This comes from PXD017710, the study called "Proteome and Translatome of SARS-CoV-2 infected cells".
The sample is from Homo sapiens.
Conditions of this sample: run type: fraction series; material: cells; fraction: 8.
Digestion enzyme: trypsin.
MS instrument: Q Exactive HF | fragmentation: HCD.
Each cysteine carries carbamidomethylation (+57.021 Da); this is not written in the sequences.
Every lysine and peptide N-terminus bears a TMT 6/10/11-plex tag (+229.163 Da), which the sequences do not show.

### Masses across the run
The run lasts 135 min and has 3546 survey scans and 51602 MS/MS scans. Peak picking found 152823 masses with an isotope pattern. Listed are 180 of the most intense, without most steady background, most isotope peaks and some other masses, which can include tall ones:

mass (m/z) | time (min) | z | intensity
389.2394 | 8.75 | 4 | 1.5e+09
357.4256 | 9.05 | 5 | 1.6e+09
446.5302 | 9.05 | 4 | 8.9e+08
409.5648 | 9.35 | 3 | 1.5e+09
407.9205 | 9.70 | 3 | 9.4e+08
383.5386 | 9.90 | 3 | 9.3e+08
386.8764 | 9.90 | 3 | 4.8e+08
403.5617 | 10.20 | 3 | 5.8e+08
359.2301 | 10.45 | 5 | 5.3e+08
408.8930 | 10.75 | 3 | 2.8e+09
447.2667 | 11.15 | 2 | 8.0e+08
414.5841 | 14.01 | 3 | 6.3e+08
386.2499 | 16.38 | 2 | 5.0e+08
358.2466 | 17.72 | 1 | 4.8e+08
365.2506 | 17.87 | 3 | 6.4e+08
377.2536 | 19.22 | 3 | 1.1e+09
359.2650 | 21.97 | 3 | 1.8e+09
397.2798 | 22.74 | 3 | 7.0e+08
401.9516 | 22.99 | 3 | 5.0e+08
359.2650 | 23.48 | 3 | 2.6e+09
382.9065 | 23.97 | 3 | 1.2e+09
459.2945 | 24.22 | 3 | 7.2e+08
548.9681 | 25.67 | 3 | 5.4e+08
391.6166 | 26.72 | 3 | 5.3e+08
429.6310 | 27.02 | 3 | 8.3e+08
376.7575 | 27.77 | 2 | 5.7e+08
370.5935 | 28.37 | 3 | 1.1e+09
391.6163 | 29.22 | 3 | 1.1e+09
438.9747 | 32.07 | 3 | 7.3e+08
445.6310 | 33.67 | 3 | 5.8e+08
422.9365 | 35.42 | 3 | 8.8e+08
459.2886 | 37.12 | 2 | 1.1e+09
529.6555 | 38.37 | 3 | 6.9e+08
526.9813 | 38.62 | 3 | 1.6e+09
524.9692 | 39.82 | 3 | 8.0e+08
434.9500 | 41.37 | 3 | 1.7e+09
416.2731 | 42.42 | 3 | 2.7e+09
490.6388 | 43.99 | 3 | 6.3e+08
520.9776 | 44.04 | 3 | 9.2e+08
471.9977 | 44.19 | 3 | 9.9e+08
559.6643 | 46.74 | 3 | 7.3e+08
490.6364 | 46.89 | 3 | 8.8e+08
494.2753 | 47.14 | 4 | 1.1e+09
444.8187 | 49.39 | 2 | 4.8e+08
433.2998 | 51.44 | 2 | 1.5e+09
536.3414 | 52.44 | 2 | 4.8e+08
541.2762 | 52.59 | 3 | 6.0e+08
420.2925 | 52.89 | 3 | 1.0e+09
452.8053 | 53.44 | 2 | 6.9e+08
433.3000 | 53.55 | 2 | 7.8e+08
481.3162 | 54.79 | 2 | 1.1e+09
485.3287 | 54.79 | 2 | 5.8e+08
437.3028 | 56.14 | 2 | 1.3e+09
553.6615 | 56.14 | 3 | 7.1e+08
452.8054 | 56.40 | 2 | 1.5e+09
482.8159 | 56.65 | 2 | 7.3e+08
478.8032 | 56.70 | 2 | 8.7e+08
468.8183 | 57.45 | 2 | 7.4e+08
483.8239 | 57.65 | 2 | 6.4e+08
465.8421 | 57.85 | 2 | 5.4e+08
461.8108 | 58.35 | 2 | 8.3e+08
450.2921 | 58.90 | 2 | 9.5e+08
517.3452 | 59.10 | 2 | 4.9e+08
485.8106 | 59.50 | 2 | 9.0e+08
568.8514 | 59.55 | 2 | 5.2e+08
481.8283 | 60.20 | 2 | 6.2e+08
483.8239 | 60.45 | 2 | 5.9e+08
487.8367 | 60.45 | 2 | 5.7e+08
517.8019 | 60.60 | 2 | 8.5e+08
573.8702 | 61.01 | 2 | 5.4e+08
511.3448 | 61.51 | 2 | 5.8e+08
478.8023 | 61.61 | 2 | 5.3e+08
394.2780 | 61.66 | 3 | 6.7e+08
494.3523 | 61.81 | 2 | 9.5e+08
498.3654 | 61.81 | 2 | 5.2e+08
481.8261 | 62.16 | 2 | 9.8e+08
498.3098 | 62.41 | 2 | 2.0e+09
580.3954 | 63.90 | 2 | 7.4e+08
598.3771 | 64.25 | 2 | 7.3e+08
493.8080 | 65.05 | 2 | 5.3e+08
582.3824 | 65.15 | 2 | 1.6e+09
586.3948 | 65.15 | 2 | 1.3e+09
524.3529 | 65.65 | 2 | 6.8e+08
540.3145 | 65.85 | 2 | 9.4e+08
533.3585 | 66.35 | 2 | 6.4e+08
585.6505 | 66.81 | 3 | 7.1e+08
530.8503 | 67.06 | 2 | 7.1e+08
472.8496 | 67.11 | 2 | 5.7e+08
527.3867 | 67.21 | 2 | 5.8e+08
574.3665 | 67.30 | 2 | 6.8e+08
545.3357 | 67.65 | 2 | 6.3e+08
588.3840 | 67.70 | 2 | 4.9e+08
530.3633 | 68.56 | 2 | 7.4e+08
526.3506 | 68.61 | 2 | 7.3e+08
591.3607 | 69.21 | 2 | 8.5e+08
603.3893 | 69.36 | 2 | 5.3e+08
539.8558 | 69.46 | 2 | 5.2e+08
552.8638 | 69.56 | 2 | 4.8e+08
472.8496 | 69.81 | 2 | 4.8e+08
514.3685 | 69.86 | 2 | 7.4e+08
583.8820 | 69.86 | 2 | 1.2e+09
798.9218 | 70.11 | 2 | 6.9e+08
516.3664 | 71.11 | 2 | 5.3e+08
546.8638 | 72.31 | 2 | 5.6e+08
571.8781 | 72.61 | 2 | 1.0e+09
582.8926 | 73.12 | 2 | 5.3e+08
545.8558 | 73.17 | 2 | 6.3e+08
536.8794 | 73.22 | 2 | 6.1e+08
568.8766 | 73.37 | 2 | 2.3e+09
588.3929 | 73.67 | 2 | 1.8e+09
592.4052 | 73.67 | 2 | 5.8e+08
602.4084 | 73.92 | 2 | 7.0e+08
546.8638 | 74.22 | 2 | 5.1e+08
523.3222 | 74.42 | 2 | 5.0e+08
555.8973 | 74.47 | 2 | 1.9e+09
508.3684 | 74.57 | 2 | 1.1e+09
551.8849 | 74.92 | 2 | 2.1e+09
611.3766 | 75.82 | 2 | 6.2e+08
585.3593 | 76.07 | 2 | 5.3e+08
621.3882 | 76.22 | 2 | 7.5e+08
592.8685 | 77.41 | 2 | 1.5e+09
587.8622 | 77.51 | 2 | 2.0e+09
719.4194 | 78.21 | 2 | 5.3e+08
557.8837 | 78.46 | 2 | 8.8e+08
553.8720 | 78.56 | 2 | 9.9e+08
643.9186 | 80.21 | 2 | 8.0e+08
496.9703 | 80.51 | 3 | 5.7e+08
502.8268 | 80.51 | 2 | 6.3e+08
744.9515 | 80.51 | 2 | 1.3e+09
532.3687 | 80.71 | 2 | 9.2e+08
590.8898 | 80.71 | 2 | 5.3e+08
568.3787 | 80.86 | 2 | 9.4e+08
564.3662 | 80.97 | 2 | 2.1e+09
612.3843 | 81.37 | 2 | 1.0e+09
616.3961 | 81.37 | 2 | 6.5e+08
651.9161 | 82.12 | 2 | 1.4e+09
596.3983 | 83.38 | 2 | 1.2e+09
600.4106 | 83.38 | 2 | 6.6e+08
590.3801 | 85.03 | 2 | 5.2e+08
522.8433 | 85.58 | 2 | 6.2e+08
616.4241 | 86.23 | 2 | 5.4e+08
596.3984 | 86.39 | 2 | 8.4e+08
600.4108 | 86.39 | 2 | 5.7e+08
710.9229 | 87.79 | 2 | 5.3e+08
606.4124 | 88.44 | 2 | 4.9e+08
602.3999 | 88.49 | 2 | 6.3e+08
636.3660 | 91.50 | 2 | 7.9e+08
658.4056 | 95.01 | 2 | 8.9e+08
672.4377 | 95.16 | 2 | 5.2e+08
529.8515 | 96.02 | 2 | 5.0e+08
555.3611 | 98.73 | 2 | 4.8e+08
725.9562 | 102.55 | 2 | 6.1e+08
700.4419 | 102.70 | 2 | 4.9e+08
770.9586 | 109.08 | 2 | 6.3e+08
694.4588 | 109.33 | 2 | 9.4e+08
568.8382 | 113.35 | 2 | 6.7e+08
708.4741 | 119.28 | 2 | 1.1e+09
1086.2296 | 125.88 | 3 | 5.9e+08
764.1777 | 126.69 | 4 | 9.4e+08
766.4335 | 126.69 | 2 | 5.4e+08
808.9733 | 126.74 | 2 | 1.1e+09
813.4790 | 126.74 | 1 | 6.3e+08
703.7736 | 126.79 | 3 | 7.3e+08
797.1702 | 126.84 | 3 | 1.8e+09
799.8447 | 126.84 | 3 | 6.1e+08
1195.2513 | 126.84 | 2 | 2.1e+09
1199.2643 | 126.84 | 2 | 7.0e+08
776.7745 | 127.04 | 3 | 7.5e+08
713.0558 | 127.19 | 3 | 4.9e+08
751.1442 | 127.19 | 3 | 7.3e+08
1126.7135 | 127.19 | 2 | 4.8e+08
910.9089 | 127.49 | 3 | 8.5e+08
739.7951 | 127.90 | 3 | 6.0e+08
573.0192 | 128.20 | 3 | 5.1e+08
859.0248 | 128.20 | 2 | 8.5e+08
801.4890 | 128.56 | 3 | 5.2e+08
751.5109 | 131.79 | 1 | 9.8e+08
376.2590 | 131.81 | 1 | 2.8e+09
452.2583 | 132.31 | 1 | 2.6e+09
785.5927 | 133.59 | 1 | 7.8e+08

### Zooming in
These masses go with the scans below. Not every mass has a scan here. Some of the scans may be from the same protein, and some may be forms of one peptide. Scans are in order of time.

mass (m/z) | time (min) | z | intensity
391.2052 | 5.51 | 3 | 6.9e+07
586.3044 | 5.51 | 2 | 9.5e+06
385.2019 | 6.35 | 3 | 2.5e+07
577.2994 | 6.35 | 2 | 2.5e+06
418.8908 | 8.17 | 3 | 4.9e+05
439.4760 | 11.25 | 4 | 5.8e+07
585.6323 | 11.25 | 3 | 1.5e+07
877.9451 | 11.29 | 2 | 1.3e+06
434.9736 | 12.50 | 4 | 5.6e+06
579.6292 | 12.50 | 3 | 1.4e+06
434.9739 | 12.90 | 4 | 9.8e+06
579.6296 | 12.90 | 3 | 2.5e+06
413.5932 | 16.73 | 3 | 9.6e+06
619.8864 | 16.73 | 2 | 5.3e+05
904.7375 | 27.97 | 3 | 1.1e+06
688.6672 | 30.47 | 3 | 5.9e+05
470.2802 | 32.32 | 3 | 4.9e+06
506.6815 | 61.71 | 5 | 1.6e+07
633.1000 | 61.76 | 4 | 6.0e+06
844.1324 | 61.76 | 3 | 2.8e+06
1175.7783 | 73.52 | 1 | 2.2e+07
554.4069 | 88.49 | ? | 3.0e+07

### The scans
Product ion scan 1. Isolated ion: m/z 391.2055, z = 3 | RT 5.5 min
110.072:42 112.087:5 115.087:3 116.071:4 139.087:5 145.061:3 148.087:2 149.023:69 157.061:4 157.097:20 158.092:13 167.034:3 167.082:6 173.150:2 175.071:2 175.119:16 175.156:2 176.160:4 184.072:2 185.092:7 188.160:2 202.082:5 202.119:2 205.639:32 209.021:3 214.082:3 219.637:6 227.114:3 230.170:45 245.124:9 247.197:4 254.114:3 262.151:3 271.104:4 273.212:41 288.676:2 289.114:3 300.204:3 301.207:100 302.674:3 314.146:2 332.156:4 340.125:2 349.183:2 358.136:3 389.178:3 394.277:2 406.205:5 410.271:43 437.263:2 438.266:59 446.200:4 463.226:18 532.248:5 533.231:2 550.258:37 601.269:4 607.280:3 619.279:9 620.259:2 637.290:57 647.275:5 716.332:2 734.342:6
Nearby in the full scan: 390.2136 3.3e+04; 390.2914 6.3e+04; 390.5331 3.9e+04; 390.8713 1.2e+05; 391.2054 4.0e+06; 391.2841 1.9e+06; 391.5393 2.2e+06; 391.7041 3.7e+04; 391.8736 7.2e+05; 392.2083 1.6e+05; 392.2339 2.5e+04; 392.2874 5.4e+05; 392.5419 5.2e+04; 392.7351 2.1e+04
Marked peaks: {"imm H": 110.07, "imm R-NH3": 112.09, "int(SG)": 145.06, "int(SS-H2O)": 157.06, "int(PS-CO)": 157.10, "y1-NH3": 158.09, "int(PS-H2O)": 167.08, "int(SS)": 175.07, "y1": 175.12, "int(SGG-H2O)": 184.07, "int(PS)": 185.09, "int(SGG)": 202.08, "b2²⁺": 219.64, "intact tag": 230.17, "y2-NH3": 245.12, "y2": 262.15, "a1": 273.21, "int(SSGG)": 289.11, "b1": 301.21, "b4-H2O²⁺": 302.67, "y3-NH3": 332.16, "y3": 349.18, "y4-NH3": 389.18, "y4": 406.21, "a2": 410.27, "b2": 438.27, "y5-NH3": 446.20, "y5": 463.23, "y6-H2O": 532.25, "y6-NH3": 533.23, "y6": 550.26, "y7-H2O": 619.28, "y7-NH3": 620.26, "y7": 637.29, "y8-H2O": 716.33, "y8": 734.34}
Best hit: AHPSSGGSSR, probability 99%
Source protein: Phosphopentomutase (PGM2, Q96G03)

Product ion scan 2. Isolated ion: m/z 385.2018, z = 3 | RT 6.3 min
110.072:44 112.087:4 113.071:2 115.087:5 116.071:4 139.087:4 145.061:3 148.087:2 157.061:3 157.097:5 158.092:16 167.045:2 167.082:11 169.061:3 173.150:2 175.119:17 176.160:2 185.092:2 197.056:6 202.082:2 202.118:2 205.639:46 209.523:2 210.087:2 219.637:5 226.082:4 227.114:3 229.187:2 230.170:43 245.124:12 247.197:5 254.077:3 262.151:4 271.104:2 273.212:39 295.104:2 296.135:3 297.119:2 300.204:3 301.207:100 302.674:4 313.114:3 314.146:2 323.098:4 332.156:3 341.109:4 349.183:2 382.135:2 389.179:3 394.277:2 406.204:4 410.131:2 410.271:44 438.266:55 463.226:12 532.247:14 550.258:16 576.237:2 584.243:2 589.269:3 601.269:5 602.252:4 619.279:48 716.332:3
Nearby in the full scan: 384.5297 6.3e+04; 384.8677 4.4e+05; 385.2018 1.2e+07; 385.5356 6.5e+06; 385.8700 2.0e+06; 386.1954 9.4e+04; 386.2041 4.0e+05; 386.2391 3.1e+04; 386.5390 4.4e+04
Against scan 1, the neutral mass is about 18.01 Da lighter. Recurring here: scan 1's b2, b2²⁺, y1, y2, y3, y4, y5 and y6. Shifted by that mass: that scan's y7 to 619.28, y8 to 716.33.
Marked peaks: {"imm H": 110.07, "imm R-NH3": 112.09, "int(PS[Dehydrated]-CO)": 139.09, "int(SG)": 145.06, "int(S[Dehydrated]S)": 157.06, "y1-NH3": 158.09, "int(PS[Dehydrated])": 167.08, "y1": 175.12, "int(SGG)": 202.08, "b2²⁺": 219.64, "intact tag": 230.17, "y2-NH3": 245.12, "y2": 262.15, "int(S[Dehydrated]SGG)": 271.10, "a1": 273.21, "b1": 301.21, "b4²⁺": 302.67, "y3-NH3": 332.16, "y3": 349.18, "y4-NH3": 389.18, "y4": 406.20, "a2": 410.27, "b2": 438.27, "y5": 463.23, "y6-H2O": 532.25, "y6": 550.26, "y7-H2O": 601.27, "y7-NH3": 602.25, "y7": 619.28, "y8": 716.33}
Best hit: AHPS[Dehydrated]SGGSSR, probability 85%; else anything else, probability 15%
Source protein: Phosphopentomutase (PGM2, Q96G03)

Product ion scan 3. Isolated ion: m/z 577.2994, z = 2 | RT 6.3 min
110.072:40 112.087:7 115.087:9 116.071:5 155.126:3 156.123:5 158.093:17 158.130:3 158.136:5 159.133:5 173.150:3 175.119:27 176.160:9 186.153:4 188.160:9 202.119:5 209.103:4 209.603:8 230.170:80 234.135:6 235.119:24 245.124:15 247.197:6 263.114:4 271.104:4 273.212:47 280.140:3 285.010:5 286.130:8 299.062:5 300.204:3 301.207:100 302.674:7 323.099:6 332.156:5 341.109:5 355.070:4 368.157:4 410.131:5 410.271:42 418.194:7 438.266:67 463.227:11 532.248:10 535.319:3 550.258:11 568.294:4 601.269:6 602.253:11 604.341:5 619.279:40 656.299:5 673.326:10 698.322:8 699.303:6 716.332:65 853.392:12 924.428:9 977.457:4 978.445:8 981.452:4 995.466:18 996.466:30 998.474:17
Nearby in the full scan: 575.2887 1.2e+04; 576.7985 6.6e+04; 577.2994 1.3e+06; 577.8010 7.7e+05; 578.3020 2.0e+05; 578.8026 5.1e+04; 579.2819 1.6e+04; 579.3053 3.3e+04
Same neutral mass as scan 2, at another charge and at about the same time. Recurring here: that scan's b1, b2, y1, y5, y6, y7 and y8.
Marked peaks: {"imm H": 110.07, "imm R-NH3": 112.09, "y1-NH3": 158.09, "y1": 175.12, "intact tag": 230.17, "int(HP)": 235.12, "y2-NH3": 245.12, "int(S[Dehydrated]SGG)": 271.10, "a1": 273.21, "b1": 301.21, "y3-NH3": 332.16, "int(PS[Dehydrated]SGG)": 368.16, "a2": 410.27, "y9-H2O²⁺": 418.19, "b2": 438.27, "y5": 463.23, "y6-H2O": 532.25, "b3": 535.32, "y6": 550.26, "precursor-H2O²⁺": 568.29, "y7-H2O": 601.27, "y7-NH3": 602.25, "b4": 604.34, "y7": 619.28, "y8-H2O": 698.32, "y8-NH3": 699.30, "y8": 716.33, "y9": 853.39}
Best hit: AHPS[Dehydrated]SGGSSR, probability 80%; else AHPSS[Dehydrated]GGSSR, probability 10%
Source protein: Phosphopentomutase (PGM2, Q96G03)

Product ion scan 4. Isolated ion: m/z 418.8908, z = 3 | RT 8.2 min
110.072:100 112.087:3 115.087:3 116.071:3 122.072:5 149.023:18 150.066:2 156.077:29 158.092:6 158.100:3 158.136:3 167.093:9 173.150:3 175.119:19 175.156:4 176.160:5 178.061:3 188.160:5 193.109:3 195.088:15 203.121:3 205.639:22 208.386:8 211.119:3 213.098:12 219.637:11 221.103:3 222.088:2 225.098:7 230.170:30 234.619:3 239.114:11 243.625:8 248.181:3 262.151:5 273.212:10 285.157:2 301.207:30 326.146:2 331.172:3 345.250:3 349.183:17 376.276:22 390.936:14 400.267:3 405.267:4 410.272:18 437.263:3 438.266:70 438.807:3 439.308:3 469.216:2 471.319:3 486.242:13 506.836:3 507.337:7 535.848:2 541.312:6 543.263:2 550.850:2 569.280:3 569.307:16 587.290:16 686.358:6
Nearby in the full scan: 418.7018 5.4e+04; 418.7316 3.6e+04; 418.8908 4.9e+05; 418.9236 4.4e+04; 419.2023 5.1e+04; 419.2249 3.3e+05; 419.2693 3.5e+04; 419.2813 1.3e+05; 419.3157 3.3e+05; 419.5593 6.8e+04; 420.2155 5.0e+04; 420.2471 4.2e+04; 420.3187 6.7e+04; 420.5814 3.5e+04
Marked peaks: {"imm H": 110.07, "imm R-NH3": 112.09, "y1-NH3": 158.09, "y1": 175.12, "int(TH-CO)": 211.12, "b2²⁺": 219.64, "int(TH-H2O)": 221.10, "int(HS)": 225.10, "intact tag": 230.17, "y4-H2O²⁺": 234.62, "int(TH)": 239.11, "y4²⁺": 243.63, "y2": 262.15, "a1": 273.21, "b3²⁺": 285.16, "b1": 301.21, "int(THS)": 326.15, "y3-H2O": 331.17, "y3": 349.18, "a2": 410.27, "b2": 438.27, "y4-NH3": 469.22, "y4": 486.24, "a3": 541.31, "y5-H2O": 569.28, "b3": 569.31, "y5": 587.29, "y6": 686.36}
Best hit: AHMVTHSSR, probability 99%
Source protein: Transcription factor E4F1 (E4F1, Q66K89)

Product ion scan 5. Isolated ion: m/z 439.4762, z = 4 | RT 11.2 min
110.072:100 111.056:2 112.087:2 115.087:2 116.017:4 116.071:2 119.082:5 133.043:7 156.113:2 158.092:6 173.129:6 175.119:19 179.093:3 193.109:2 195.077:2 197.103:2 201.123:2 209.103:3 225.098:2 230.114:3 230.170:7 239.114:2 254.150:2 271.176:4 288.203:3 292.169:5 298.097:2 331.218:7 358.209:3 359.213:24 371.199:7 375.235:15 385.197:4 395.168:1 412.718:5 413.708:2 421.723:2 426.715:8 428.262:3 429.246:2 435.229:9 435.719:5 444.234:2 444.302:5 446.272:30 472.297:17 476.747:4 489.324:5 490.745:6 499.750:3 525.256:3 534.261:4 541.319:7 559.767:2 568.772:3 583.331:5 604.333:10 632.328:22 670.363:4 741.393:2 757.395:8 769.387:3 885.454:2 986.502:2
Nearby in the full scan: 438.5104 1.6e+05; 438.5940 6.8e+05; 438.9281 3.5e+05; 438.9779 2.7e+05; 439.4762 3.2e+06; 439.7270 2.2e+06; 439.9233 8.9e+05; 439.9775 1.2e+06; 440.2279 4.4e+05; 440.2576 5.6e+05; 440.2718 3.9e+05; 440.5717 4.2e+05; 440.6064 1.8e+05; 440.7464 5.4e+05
Marked peaks: {"imm H": 110.07, "imm R-NH3": 112.09, "imm C(cam)": 133.04, "y1-NH3": 158.09, "int(SL-CO)": 173.13, "y1": 175.12, "int(SH-CO)": 197.10, "int(SL)": 201.12, "int(HA)": 209.10, "int(SH)": 225.10, "int(TQ)": 230.11, "intact tag": 230.17, "int(HT)": 239.11, "y2-NH3": 271.18, "y2": 288.20, "y5²⁺": 292.17, "int(CH)": 298.10, "a1": 331.22, "y3-NH3": 358.21, "b1": 359.21, "y3": 375.24, "b4²⁺": 385.20, "b5-H2O²⁺": 426.72, "y4-H2O": 428.26, "y4-NH3": 429.25, "b5²⁺": 435.72, "a2": 444.30, "y4": 446.27, "b2": 472.30, "b6-H2O²⁺": 490.75, "b6²⁺": 499.75, "b7-H2O²⁺": 534.26, "y5": 583.33, "a3": 604.33, "b3": 632.33, "y6": 670.36, "a4": 741.39, "y7": 757.40, "b4": 769.39, "y8": 885.45, "y9": 986.50}
Best hit: ELCHTQSSHASLR, probability 99%
Source protein: Ribosome-binding protein 1 (RRBP1, Q9P2E9)

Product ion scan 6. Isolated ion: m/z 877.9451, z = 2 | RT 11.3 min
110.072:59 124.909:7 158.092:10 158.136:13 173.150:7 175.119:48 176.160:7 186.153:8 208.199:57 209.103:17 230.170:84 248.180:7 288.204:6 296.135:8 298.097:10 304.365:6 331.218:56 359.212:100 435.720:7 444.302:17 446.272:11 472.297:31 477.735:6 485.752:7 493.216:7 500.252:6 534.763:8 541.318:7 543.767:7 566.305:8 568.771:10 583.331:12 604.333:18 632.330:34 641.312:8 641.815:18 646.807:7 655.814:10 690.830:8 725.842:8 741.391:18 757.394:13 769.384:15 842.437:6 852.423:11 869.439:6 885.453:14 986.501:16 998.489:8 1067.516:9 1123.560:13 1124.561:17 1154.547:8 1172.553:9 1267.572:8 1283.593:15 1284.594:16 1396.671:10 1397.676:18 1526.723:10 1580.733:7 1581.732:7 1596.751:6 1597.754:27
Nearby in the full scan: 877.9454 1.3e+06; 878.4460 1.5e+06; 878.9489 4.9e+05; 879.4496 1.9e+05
The same neutral mass as scan 5, at another charge and at about the same time. Recurring here: scan 5's b4, y1, y2, y4, y5, y7, y8 and y9.
Marked peaks: {"imm H": 110.07, "y1-NH3": 158.09, "y1": 175.12, "int(HA)": 209.10, "intact tag": 230.17, "y2": 288.20, "int(SHA)": 296.14, "int(CH)": 298.10, "a1": 331.22, "b1": 359.21, "a2": 444.30, "y4": 446.27, "b2": 472.30, "y5-NH3": 566.31, "y5": 583.33, "a3": 604.33, "b3": 632.33, "b10²⁺": 690.83, "a4": 741.39, "y7": 757.39, "b4": 769.38, "b5-H2O": 852.42, "y8": 885.45, "y9": 986.50, "b6": 998.49, "b7-H2O": 1067.52, "y10": 1123.56, "y10 13C": 1124.56, "b8-H2O": 1154.55, "b8": 1172.55, "y11": 1283.59, "y11 13C": 1284.59, "y12": 1396.67}
Best hit: ELCHTQSSHASLR, probability 99%
Source protein: Ribosome-binding protein 1 (RRBP1, Q9P2E9)

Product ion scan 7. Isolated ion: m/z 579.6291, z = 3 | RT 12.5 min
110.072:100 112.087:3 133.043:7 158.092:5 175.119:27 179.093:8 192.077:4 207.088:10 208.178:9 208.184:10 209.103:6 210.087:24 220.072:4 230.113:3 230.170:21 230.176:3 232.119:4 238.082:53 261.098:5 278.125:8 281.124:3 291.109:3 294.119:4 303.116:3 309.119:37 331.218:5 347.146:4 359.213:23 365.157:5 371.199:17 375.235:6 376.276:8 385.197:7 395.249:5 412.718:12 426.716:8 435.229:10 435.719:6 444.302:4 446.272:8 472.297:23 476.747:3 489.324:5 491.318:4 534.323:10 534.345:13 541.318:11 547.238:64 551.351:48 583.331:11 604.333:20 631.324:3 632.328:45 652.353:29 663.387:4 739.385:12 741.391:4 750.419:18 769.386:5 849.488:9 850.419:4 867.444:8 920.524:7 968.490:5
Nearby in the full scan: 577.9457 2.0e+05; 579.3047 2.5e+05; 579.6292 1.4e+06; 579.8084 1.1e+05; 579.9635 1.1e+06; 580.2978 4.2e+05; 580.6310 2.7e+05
Against scan 6, this peptide measures about 18.01 Da lighter. Recurring here: that scan's b1, b2, b3, b4, y1, y4 and y5. Moved by the same mass: scan 6's y7 to 739.39, y8 to 867.44, y9 to 968.49.
Marked peaks: {"imm H": 110.07, "imm R-NH3": 112.09, "imm C(cam)": 133.04, "y1-NH3": 158.09, "y1": 175.12, "int(S[Dehydrated]H-CO)": 179.09, "int(S[Dehydrated]H)": 207.09, "int(HA)": 209.10, "int(TQ)": 230.11, "intact tag": 230.17, "int(S[Dehydrated]HA)": 278.13, "int(SS[Dehydrated]H)": 294.12, "a1": 331.22, "b1": 359.21, "int(SS[Dehydrated]HA)": 365.16, "y3": 375.24, "b4²⁺": 385.20, "b5-H2O²⁺": 426.72, "b5²⁺": 435.72, "a2": 444.30, "y4": 446.27, "b2": 472.30, "y5": 583.33, "a3": 604.33, "b3": 632.33, "y6": 652.35, "y7": 739.39, "a4": 741.39, "b4": 769.39, "y8-NH3": 850.42, "y8": 867.44, "y9": 968.49}
Best hit: ELCHTQSS[Dehydrated]HASLR, probability 85%; else anything else, probability 15%
Source protein: Ribosome-binding protein 1 (RRBP1, Q9P2E9)

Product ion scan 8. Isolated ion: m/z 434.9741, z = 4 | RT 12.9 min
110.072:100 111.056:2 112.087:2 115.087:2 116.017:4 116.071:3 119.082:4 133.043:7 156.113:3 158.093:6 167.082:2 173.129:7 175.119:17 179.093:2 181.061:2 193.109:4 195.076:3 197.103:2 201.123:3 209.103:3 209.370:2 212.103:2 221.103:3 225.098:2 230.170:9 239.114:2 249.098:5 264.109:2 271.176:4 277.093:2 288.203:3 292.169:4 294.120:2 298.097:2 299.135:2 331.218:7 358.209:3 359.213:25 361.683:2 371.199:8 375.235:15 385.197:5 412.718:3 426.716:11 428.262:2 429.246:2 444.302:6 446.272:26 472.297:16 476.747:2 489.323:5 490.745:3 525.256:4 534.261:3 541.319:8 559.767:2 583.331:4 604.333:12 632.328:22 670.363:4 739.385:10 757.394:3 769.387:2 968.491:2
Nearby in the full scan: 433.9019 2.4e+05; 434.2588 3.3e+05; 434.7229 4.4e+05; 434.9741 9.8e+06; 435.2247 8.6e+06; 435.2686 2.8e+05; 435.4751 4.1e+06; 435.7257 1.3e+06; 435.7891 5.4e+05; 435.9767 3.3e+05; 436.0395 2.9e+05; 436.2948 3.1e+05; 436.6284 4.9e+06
Same neutral mass as scan 7, at another charge and at about the same time. A modification may sit on another residue here, which would move the fragments between the two sites. Shared peaks include that scan's b3, b4, b4²⁺, y1, y3, y4, y5 and y9.
Marked peaks: {"imm H": 110.07, "imm R-NH3": 112.09, "imm C(cam)": 133.04, "y1-NH3": 158.09, "int(SL-CO)": 173.13, "y1": 175.12, "int(HT[Dehydrated]-CO)": 193.11, "int(SH-CO)": 197.10, "int(SL)": 201.12, "int(HA)": 209.10, "int(T[Dehydrated]Q)": 212.10, "int(HT[Dehydrated])": 221.10, "int(SH)": 225.10, "intact tag": 230.17, "y2-NH3": 271.18, "y2": 288.20, "y5²⁺": 292.17, "int(CH)": 298.10, "int(T[Dehydrated]QS)": 299.14, "a1": 331.22, "y3-NH3": 358.21, "b1": 359.21, "y3": 375.24, "b4²⁺": 385.20, "b5²⁺": 426.72, "y4-H2O": 428.26, "y4-NH3": 429.25, "a2": 444.30, "y4": 446.27, "b2": 472.30, "b6²⁺": 490.75, "b7-H2O²⁺": 525.26, "b7²⁺": 534.26, "y5": 583.33, "a3": 604.33, "b3": 632.33, "y6": 670.36, "y7-H2O": 739.39, "y7": 757.39, "b4": 769.39, "y9": 968.49}
Best hit: ELCHT[Dehydrated]QSSHASLR, probability 85%; else anything else, probability 15%
Source protein: Ribosome-binding protein 1 (RRBP1, Q9P2E9)

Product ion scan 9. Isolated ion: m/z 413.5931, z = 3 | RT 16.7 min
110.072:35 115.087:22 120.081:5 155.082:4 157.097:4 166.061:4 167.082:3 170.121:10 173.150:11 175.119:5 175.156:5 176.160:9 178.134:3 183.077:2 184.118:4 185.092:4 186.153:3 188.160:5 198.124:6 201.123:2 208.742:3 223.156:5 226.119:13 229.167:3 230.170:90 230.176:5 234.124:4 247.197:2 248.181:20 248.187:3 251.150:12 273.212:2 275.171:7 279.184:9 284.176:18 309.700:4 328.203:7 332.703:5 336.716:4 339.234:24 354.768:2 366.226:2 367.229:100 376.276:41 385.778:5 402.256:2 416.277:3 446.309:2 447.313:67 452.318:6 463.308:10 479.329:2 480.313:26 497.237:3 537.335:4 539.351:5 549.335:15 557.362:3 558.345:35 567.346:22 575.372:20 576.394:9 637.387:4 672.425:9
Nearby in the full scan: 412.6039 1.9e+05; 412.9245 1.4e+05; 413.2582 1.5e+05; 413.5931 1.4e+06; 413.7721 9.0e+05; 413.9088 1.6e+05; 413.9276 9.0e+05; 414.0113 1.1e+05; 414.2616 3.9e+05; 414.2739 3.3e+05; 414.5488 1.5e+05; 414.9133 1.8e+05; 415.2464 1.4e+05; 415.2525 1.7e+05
Marked peaks: {"imm H": 110.07, "int(SP-CO)": 157.10, "int(SP-H2O)": 167.08, "b1²⁺": 184.12, "int(SP)": 185.09, "int(PQ-CO)": 198.12, "int(IS)": 201.12, "int(PQ)": 226.12, "intact tag": 230.17, "b3-H2O²⁺": 275.17, "b3²⁺": 284.18, "y4-NH3²⁺": 328.20, "b4²⁺": 332.70, "y4²⁺": 336.72, "a1": 339.23, "b1": 367.23, "y1": 376.28, "y2": 447.31, "a2": 452.32, "b2": 480.31, "a3": 539.35, "b3-H2O": 549.34, "y3-H2O": 557.36, "y3-NH3": 558.35, "b3": 567.35, "y3": 575.37, "y4": 672.43}
Best hit: HISPQAK, probability 99%
Source protein: Alpha-galactosidase A (GLA, P06280)

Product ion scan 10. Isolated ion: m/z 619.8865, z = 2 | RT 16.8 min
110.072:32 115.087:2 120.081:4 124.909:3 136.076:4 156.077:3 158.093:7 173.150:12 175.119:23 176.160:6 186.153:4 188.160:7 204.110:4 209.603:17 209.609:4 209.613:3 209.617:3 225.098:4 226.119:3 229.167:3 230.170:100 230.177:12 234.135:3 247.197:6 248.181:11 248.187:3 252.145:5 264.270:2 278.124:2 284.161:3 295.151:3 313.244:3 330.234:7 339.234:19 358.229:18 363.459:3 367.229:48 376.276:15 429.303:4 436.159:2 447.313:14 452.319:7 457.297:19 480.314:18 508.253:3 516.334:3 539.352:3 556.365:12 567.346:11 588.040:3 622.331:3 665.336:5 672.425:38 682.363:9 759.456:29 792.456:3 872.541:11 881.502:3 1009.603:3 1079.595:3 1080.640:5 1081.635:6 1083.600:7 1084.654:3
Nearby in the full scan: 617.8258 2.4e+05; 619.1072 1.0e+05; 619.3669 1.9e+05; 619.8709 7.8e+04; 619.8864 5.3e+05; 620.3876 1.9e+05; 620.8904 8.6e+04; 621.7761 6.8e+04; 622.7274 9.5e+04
Same neutral mass as scan 9, in a different charge state and at about the same time. The peaks in common include scan 9's b1, b2, b3, y1, y2 and y4.
Marked peaks: {"imm H": 110.07, "intact tag": 230.17, "a1": 339.23, "b1": 367.23, "y1": 376.28, "y2-H2O": 429.30, "y2": 447.31, "a2": 452.32, "b2": 480.31, "a3": 539.35, "b3": 567.35, "y4": 672.43, "y5": 759.46, "b5": 792.46, "y6": 872.54}
Best hit: HISPQAK, probability 98%
Source protein: Alpha-galactosidase A (GLA, P06280)

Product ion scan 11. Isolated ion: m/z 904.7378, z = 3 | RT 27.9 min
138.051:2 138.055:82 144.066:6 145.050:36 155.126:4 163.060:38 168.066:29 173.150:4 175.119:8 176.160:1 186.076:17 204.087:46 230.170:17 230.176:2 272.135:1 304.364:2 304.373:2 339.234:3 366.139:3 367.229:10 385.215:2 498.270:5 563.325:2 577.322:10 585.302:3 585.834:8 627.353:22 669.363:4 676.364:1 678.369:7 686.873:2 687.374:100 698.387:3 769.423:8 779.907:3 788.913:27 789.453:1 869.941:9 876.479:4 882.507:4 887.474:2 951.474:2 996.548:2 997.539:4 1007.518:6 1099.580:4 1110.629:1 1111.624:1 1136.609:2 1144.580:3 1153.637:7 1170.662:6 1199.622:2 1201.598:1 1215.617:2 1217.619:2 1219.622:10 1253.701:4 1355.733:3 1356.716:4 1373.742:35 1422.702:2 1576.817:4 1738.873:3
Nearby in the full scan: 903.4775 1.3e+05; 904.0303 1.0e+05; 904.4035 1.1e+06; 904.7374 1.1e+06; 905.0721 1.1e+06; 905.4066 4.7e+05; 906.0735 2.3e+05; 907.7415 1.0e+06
Marked peaks: {"HexNAc fragment oxonium": 138.06, "HexNAc fragment oxonium": 144.07, "HexNAc-2H2O oxonium": 168.07, "y1": 175.12, "HexNAc-H2O oxonium": 186.08, "HexNAc oxonium": 204.09, "intact tag": 230.17, "y2-NH3": 272.14, "a1": 339.23, "HexHexNAc oxonium": 366.14, "b1": 367.23, "b5²⁺": 385.22, "b2": 498.27, "b3": 585.30, "Y0²⁺": 585.83, "Y1²⁺": 687.37, "b4": 698.39, "b5": 769.42, "Y2²⁺": 788.91, "Y3²⁺": 869.94, "b6": 882.51, "b7": 996.55, "Y0": 1170.66, "Y1": 1373.74, "Y2": 1576.82, "Y3": 1738.87}
Best hit: HMSLALN[Glycan:HexNAc2Hex7]R selected as M+1, probability 90%
Source protein: Alpha-galactosidase A (GLA, P06280)

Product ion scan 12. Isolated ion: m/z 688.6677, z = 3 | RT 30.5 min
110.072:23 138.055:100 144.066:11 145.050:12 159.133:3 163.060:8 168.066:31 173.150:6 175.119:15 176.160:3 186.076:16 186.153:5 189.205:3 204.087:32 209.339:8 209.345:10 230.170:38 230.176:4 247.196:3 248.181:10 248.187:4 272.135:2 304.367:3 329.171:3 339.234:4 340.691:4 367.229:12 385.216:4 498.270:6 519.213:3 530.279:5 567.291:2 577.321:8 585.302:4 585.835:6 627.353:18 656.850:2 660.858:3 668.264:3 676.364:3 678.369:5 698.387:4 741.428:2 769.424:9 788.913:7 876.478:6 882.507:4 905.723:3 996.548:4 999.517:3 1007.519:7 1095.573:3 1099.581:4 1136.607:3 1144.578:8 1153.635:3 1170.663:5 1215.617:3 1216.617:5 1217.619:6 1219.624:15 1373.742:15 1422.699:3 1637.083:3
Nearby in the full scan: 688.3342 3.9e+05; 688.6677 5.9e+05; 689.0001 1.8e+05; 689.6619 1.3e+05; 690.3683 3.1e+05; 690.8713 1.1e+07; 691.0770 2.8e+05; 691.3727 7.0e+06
Marked peaks: {"imm H": 110.07, "HexNAc fragment oxonium": 138.06, "HexNAc fragment oxonium": 144.07, "HexNAc-2H2O oxonium": 168.07, "y1": 175.12, "HexNAc-H2O oxonium": 186.08, "HexNAc oxonium": 204.09, "intact tag": 230.17, "y2-NH3": 272.14, "a1": 339.23, "b4-H2O²⁺": 340.69, "b1": 367.23, "b5²⁺": 385.22, "b2": 498.27, "b3-H2O": 567.29, "b3": 585.30, "Y0²⁺": 585.84, "b4": 698.39, "a5": 741.43, "b5": 769.42, "Y2²⁺": 788.91, "b6": 882.51, "b7": 996.55, "Y0": 1170.66, "Y1": 1373.74}
Best hit: HMSLALN[Glycan:HexNAc2Hex3]R selected as M+1, probability 90%
Source protein: Alpha-galactosidase A (GLA, P06280)

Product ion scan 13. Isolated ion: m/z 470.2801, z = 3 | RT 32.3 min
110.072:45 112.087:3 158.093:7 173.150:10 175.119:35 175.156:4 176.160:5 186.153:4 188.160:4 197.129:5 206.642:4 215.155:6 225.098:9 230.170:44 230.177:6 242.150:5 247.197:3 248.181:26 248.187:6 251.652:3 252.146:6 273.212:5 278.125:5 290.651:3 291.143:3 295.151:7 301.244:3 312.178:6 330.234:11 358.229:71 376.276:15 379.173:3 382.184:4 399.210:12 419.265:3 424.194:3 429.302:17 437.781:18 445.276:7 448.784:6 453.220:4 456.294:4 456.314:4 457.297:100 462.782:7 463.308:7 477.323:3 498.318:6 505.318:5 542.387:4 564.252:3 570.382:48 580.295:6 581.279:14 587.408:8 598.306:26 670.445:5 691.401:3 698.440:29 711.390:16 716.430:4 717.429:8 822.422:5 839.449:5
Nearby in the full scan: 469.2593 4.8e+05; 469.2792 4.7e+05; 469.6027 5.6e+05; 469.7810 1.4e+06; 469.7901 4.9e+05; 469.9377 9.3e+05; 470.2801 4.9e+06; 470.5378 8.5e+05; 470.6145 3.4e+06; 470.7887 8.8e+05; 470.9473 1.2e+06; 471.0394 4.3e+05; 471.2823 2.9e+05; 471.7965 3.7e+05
Marked peaks: {"imm H": 110.07, "imm R-NH3": 112.09, "y1-NH3": 158.09, "y1": 175.12, "int(SH)": 225.10, "intact tag": 230.17, "int(LQ)": 242.15, "y5-H2O²⁺": 290.65, "y5-NH3²⁺": 291.14, "y2-NH3": 295.15, "y2": 312.18, "a1": 330.23, "b1": 358.23, "y3-NH3": 382.18, "y3": 399.21, "int(QASH)": 424.19, "a2": 429.30, "y4-NH3": 453.22, "b2": 457.30, "a3": 542.39, "b3": 570.38, "y5-H2O": 580.30, "y5-NH3": 581.28, "y5": 598.31, "a4": 670.45, "b4": 698.44, "y6": 711.39, "y7-NH3": 822.42, "y7": 839.45}
Best hit: QVLQLQASHR, probability 99%
Source protein: Ribosome-binding protein 1 (RRBP1, Q9P2E9)

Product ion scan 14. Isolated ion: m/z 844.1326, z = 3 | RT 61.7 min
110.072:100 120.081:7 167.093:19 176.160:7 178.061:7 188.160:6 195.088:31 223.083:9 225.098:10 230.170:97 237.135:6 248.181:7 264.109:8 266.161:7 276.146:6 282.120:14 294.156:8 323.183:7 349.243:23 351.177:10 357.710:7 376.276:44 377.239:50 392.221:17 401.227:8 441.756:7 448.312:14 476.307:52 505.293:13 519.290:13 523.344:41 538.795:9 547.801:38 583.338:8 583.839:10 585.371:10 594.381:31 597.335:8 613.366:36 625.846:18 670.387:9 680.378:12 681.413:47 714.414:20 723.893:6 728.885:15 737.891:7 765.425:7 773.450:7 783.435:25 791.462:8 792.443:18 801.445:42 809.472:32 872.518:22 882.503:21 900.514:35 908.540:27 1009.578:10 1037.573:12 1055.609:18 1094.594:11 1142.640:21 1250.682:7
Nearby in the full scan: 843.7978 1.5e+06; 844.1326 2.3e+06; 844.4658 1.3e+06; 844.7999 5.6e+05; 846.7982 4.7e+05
Marked peaks: {"imm H": 110.07, "imm F": 120.08, "int(HG-CO)": 167.09, "int(HG)": 195.09, "int(HS)": 225.10, "intact tag": 230.17, "int(VH)": 237.14, "int(GHS-H2O)": 264.11, "int(GHS)": 282.12, "int(VHG)": 294.16, "a1": 349.24, "int(HGVG)": 351.18, "b4²⁺": 357.71, "y1": 376.28, "b1": 377.24, "b5-H2O²⁺": 392.22, "b5²⁺": 401.23, "b6-H2O²⁺": 441.76, "a2": 448.31, "b2": 476.31, "b7²⁺": 519.29, "y2": 523.34, "b8-H2O²⁺": 538.80, "b8²⁺": 547.80, "a3": 585.37, "y3": 594.38, "b9²⁺": 597.34, "b3": 613.37, "b10²⁺": 625.85, "y4": 681.41, "b4": 714.41, "b12-H2O²⁺": 728.89, "b12²⁺": 737.89, "a5": 773.45, "b5-H2O": 783.44, "y5-H2O": 791.46, "y5-NH3": 792.44, "b5": 801.45, "y5": 809.47, "a6": 872.52, "b6-H2O": 882.50, "b6": 900.51, "y6": 908.54, "a7": 1009.58, "b7": 1037.57, "y7": 1055.61, "b8": 1094.59, "y8": 1142.64, "b10": 1250.68}
Best hit: FVHTSVHGVGHSFVQSAFK selected as M+1, probability 99%
Source protein: Phosphopentomutase (PGM2, Q96G03)

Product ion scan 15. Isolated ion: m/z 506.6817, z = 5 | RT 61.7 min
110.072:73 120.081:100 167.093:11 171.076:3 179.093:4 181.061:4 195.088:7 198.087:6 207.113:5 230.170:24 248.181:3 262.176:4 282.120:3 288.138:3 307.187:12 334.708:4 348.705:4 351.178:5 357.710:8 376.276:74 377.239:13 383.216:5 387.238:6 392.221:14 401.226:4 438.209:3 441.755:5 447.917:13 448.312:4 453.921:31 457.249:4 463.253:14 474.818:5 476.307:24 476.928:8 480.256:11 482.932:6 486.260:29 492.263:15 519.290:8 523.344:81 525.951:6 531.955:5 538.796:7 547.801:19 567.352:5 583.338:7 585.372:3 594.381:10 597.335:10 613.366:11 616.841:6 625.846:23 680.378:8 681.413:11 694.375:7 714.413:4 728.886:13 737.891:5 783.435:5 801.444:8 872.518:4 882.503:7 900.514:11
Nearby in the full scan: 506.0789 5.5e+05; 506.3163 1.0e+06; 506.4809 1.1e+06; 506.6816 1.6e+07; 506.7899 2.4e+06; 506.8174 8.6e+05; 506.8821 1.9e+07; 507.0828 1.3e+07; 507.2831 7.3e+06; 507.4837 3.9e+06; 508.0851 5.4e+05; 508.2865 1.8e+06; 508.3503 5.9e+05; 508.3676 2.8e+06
Marked peaks: {"imm H": 110.07, "imm F": 120.08, "int(HG-CO)": 167.09, "int(HG)": 195.09, "intact tag": 230.17, "y2²⁺": 262.18, "int(GHS)": 282.12, "b3²⁺": 307.19, "b4-H2O²⁺": 348.71, "int(HGVG)": 351.18, "b4²⁺": 357.71, "y1": 376.28, "b1": 377.24, "b5-H2O²⁺": 392.22, "b5²⁺": 401.23, "b6-H2O²⁺": 441.76, "a2": 448.31, "b11³⁺": 463.25, "b2": 476.31, "b12³⁺": 492.26, "b7²⁺": 519.29, "y2": 523.34, "b8-H2O²⁺": 538.80, "b8²⁺": 547.80, "a3": 585.37, "y3": 594.38, "b9²⁺": 597.34, "b3": 613.37, "b10-H2O²⁺": 616.84, "b10²⁺": 625.85, "y4": 681.41, "b11²⁺": 694.38, "b4": 714.41, "b12-H2O²⁺": 728.89, "b12²⁺": 737.89, "b5-H2O": 783.44, "b5": 801.44, "a6": 872.52, "b6-H2O": 882.50, "b6": 900.51}
Best hit: FVHTSVHGVGHSFVQSAFK, probability 99%
Source protein: Phosphopentomutase (PGM2, Q96G03)

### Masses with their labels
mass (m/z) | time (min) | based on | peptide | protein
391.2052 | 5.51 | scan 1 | AHPSSGGSSR | PGM2
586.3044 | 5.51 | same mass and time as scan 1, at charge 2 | AHPSSGGSSR | PGM2
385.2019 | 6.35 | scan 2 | AHPS[Dehydrated]SGGSSR | PGM2
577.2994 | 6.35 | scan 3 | AHPS[Dehydrated]SGGSSR (site uncertain) | PGM2
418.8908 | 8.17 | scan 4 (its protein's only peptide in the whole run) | AHMVTHSSR | E4F1 (rests on one peptide)
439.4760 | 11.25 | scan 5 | ELCHTQSSHASLR | RRBP1
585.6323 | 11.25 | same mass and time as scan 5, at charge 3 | ELCHTQSSHASLR | RRBP1
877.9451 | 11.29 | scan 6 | ELCHTQSSHASLR | RRBP1
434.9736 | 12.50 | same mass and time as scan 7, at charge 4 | ELCHTQSS[Dehydrated]HASLR | RRBP1
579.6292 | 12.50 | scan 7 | ELCHTQSS[Dehydrated]HASLR | RRBP1
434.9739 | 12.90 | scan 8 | ELCHT[Dehydrated]QSSHASLR | RRBP1
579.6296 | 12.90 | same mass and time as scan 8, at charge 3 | ELCHT[Dehydrated]QSSHASLR | RRBP1
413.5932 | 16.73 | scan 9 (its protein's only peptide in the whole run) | HISPQAK | GLA (rests on one peptide)
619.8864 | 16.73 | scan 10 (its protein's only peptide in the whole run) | HISPQAK | GLA (rests on one peptide)
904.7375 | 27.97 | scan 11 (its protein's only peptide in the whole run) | HMSLALN[Glycan:HexNAc2Hex7]R selected as M+1 | GLA (rests on one peptide)
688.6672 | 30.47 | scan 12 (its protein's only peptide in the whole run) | HMSLALN[Glycan:HexNAc2Hex3]R selected as M+1 | GLA (rests on one peptide)
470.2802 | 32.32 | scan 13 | QVLQLQASHR | RRBP1
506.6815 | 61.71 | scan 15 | FVHTSVHGVGHSFVQSAFK | PGM2
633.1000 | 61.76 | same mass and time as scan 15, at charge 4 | FVHTSVHGVGHSFVQSAFK | PGM2
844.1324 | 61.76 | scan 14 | FVHTSVHGVGHSFVQSAFK selected as M+1 | PGM2
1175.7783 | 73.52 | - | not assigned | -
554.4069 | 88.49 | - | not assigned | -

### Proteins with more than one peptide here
- Scans 1, 2, 3, 14 and 15: 2 peptides of Phosphopentomutase (PGM2, Q96G03). These scans cover residues 109-118 and 250-268 of its 612 residues.
- Scans 5, 6, 7, 8 and 13: 2 peptides of Ribosome-binding protein 1 (RRBP1, Q9P2E9). These scans cover residues 865-874 and 890-902 of its 1410 residues.
- Scans 9, 10, 11 and 12: 2 peptides of Alpha-galactosidase A (GLA, P06280). These scans cover residues 186-193 and 302-308 of its 429 residues.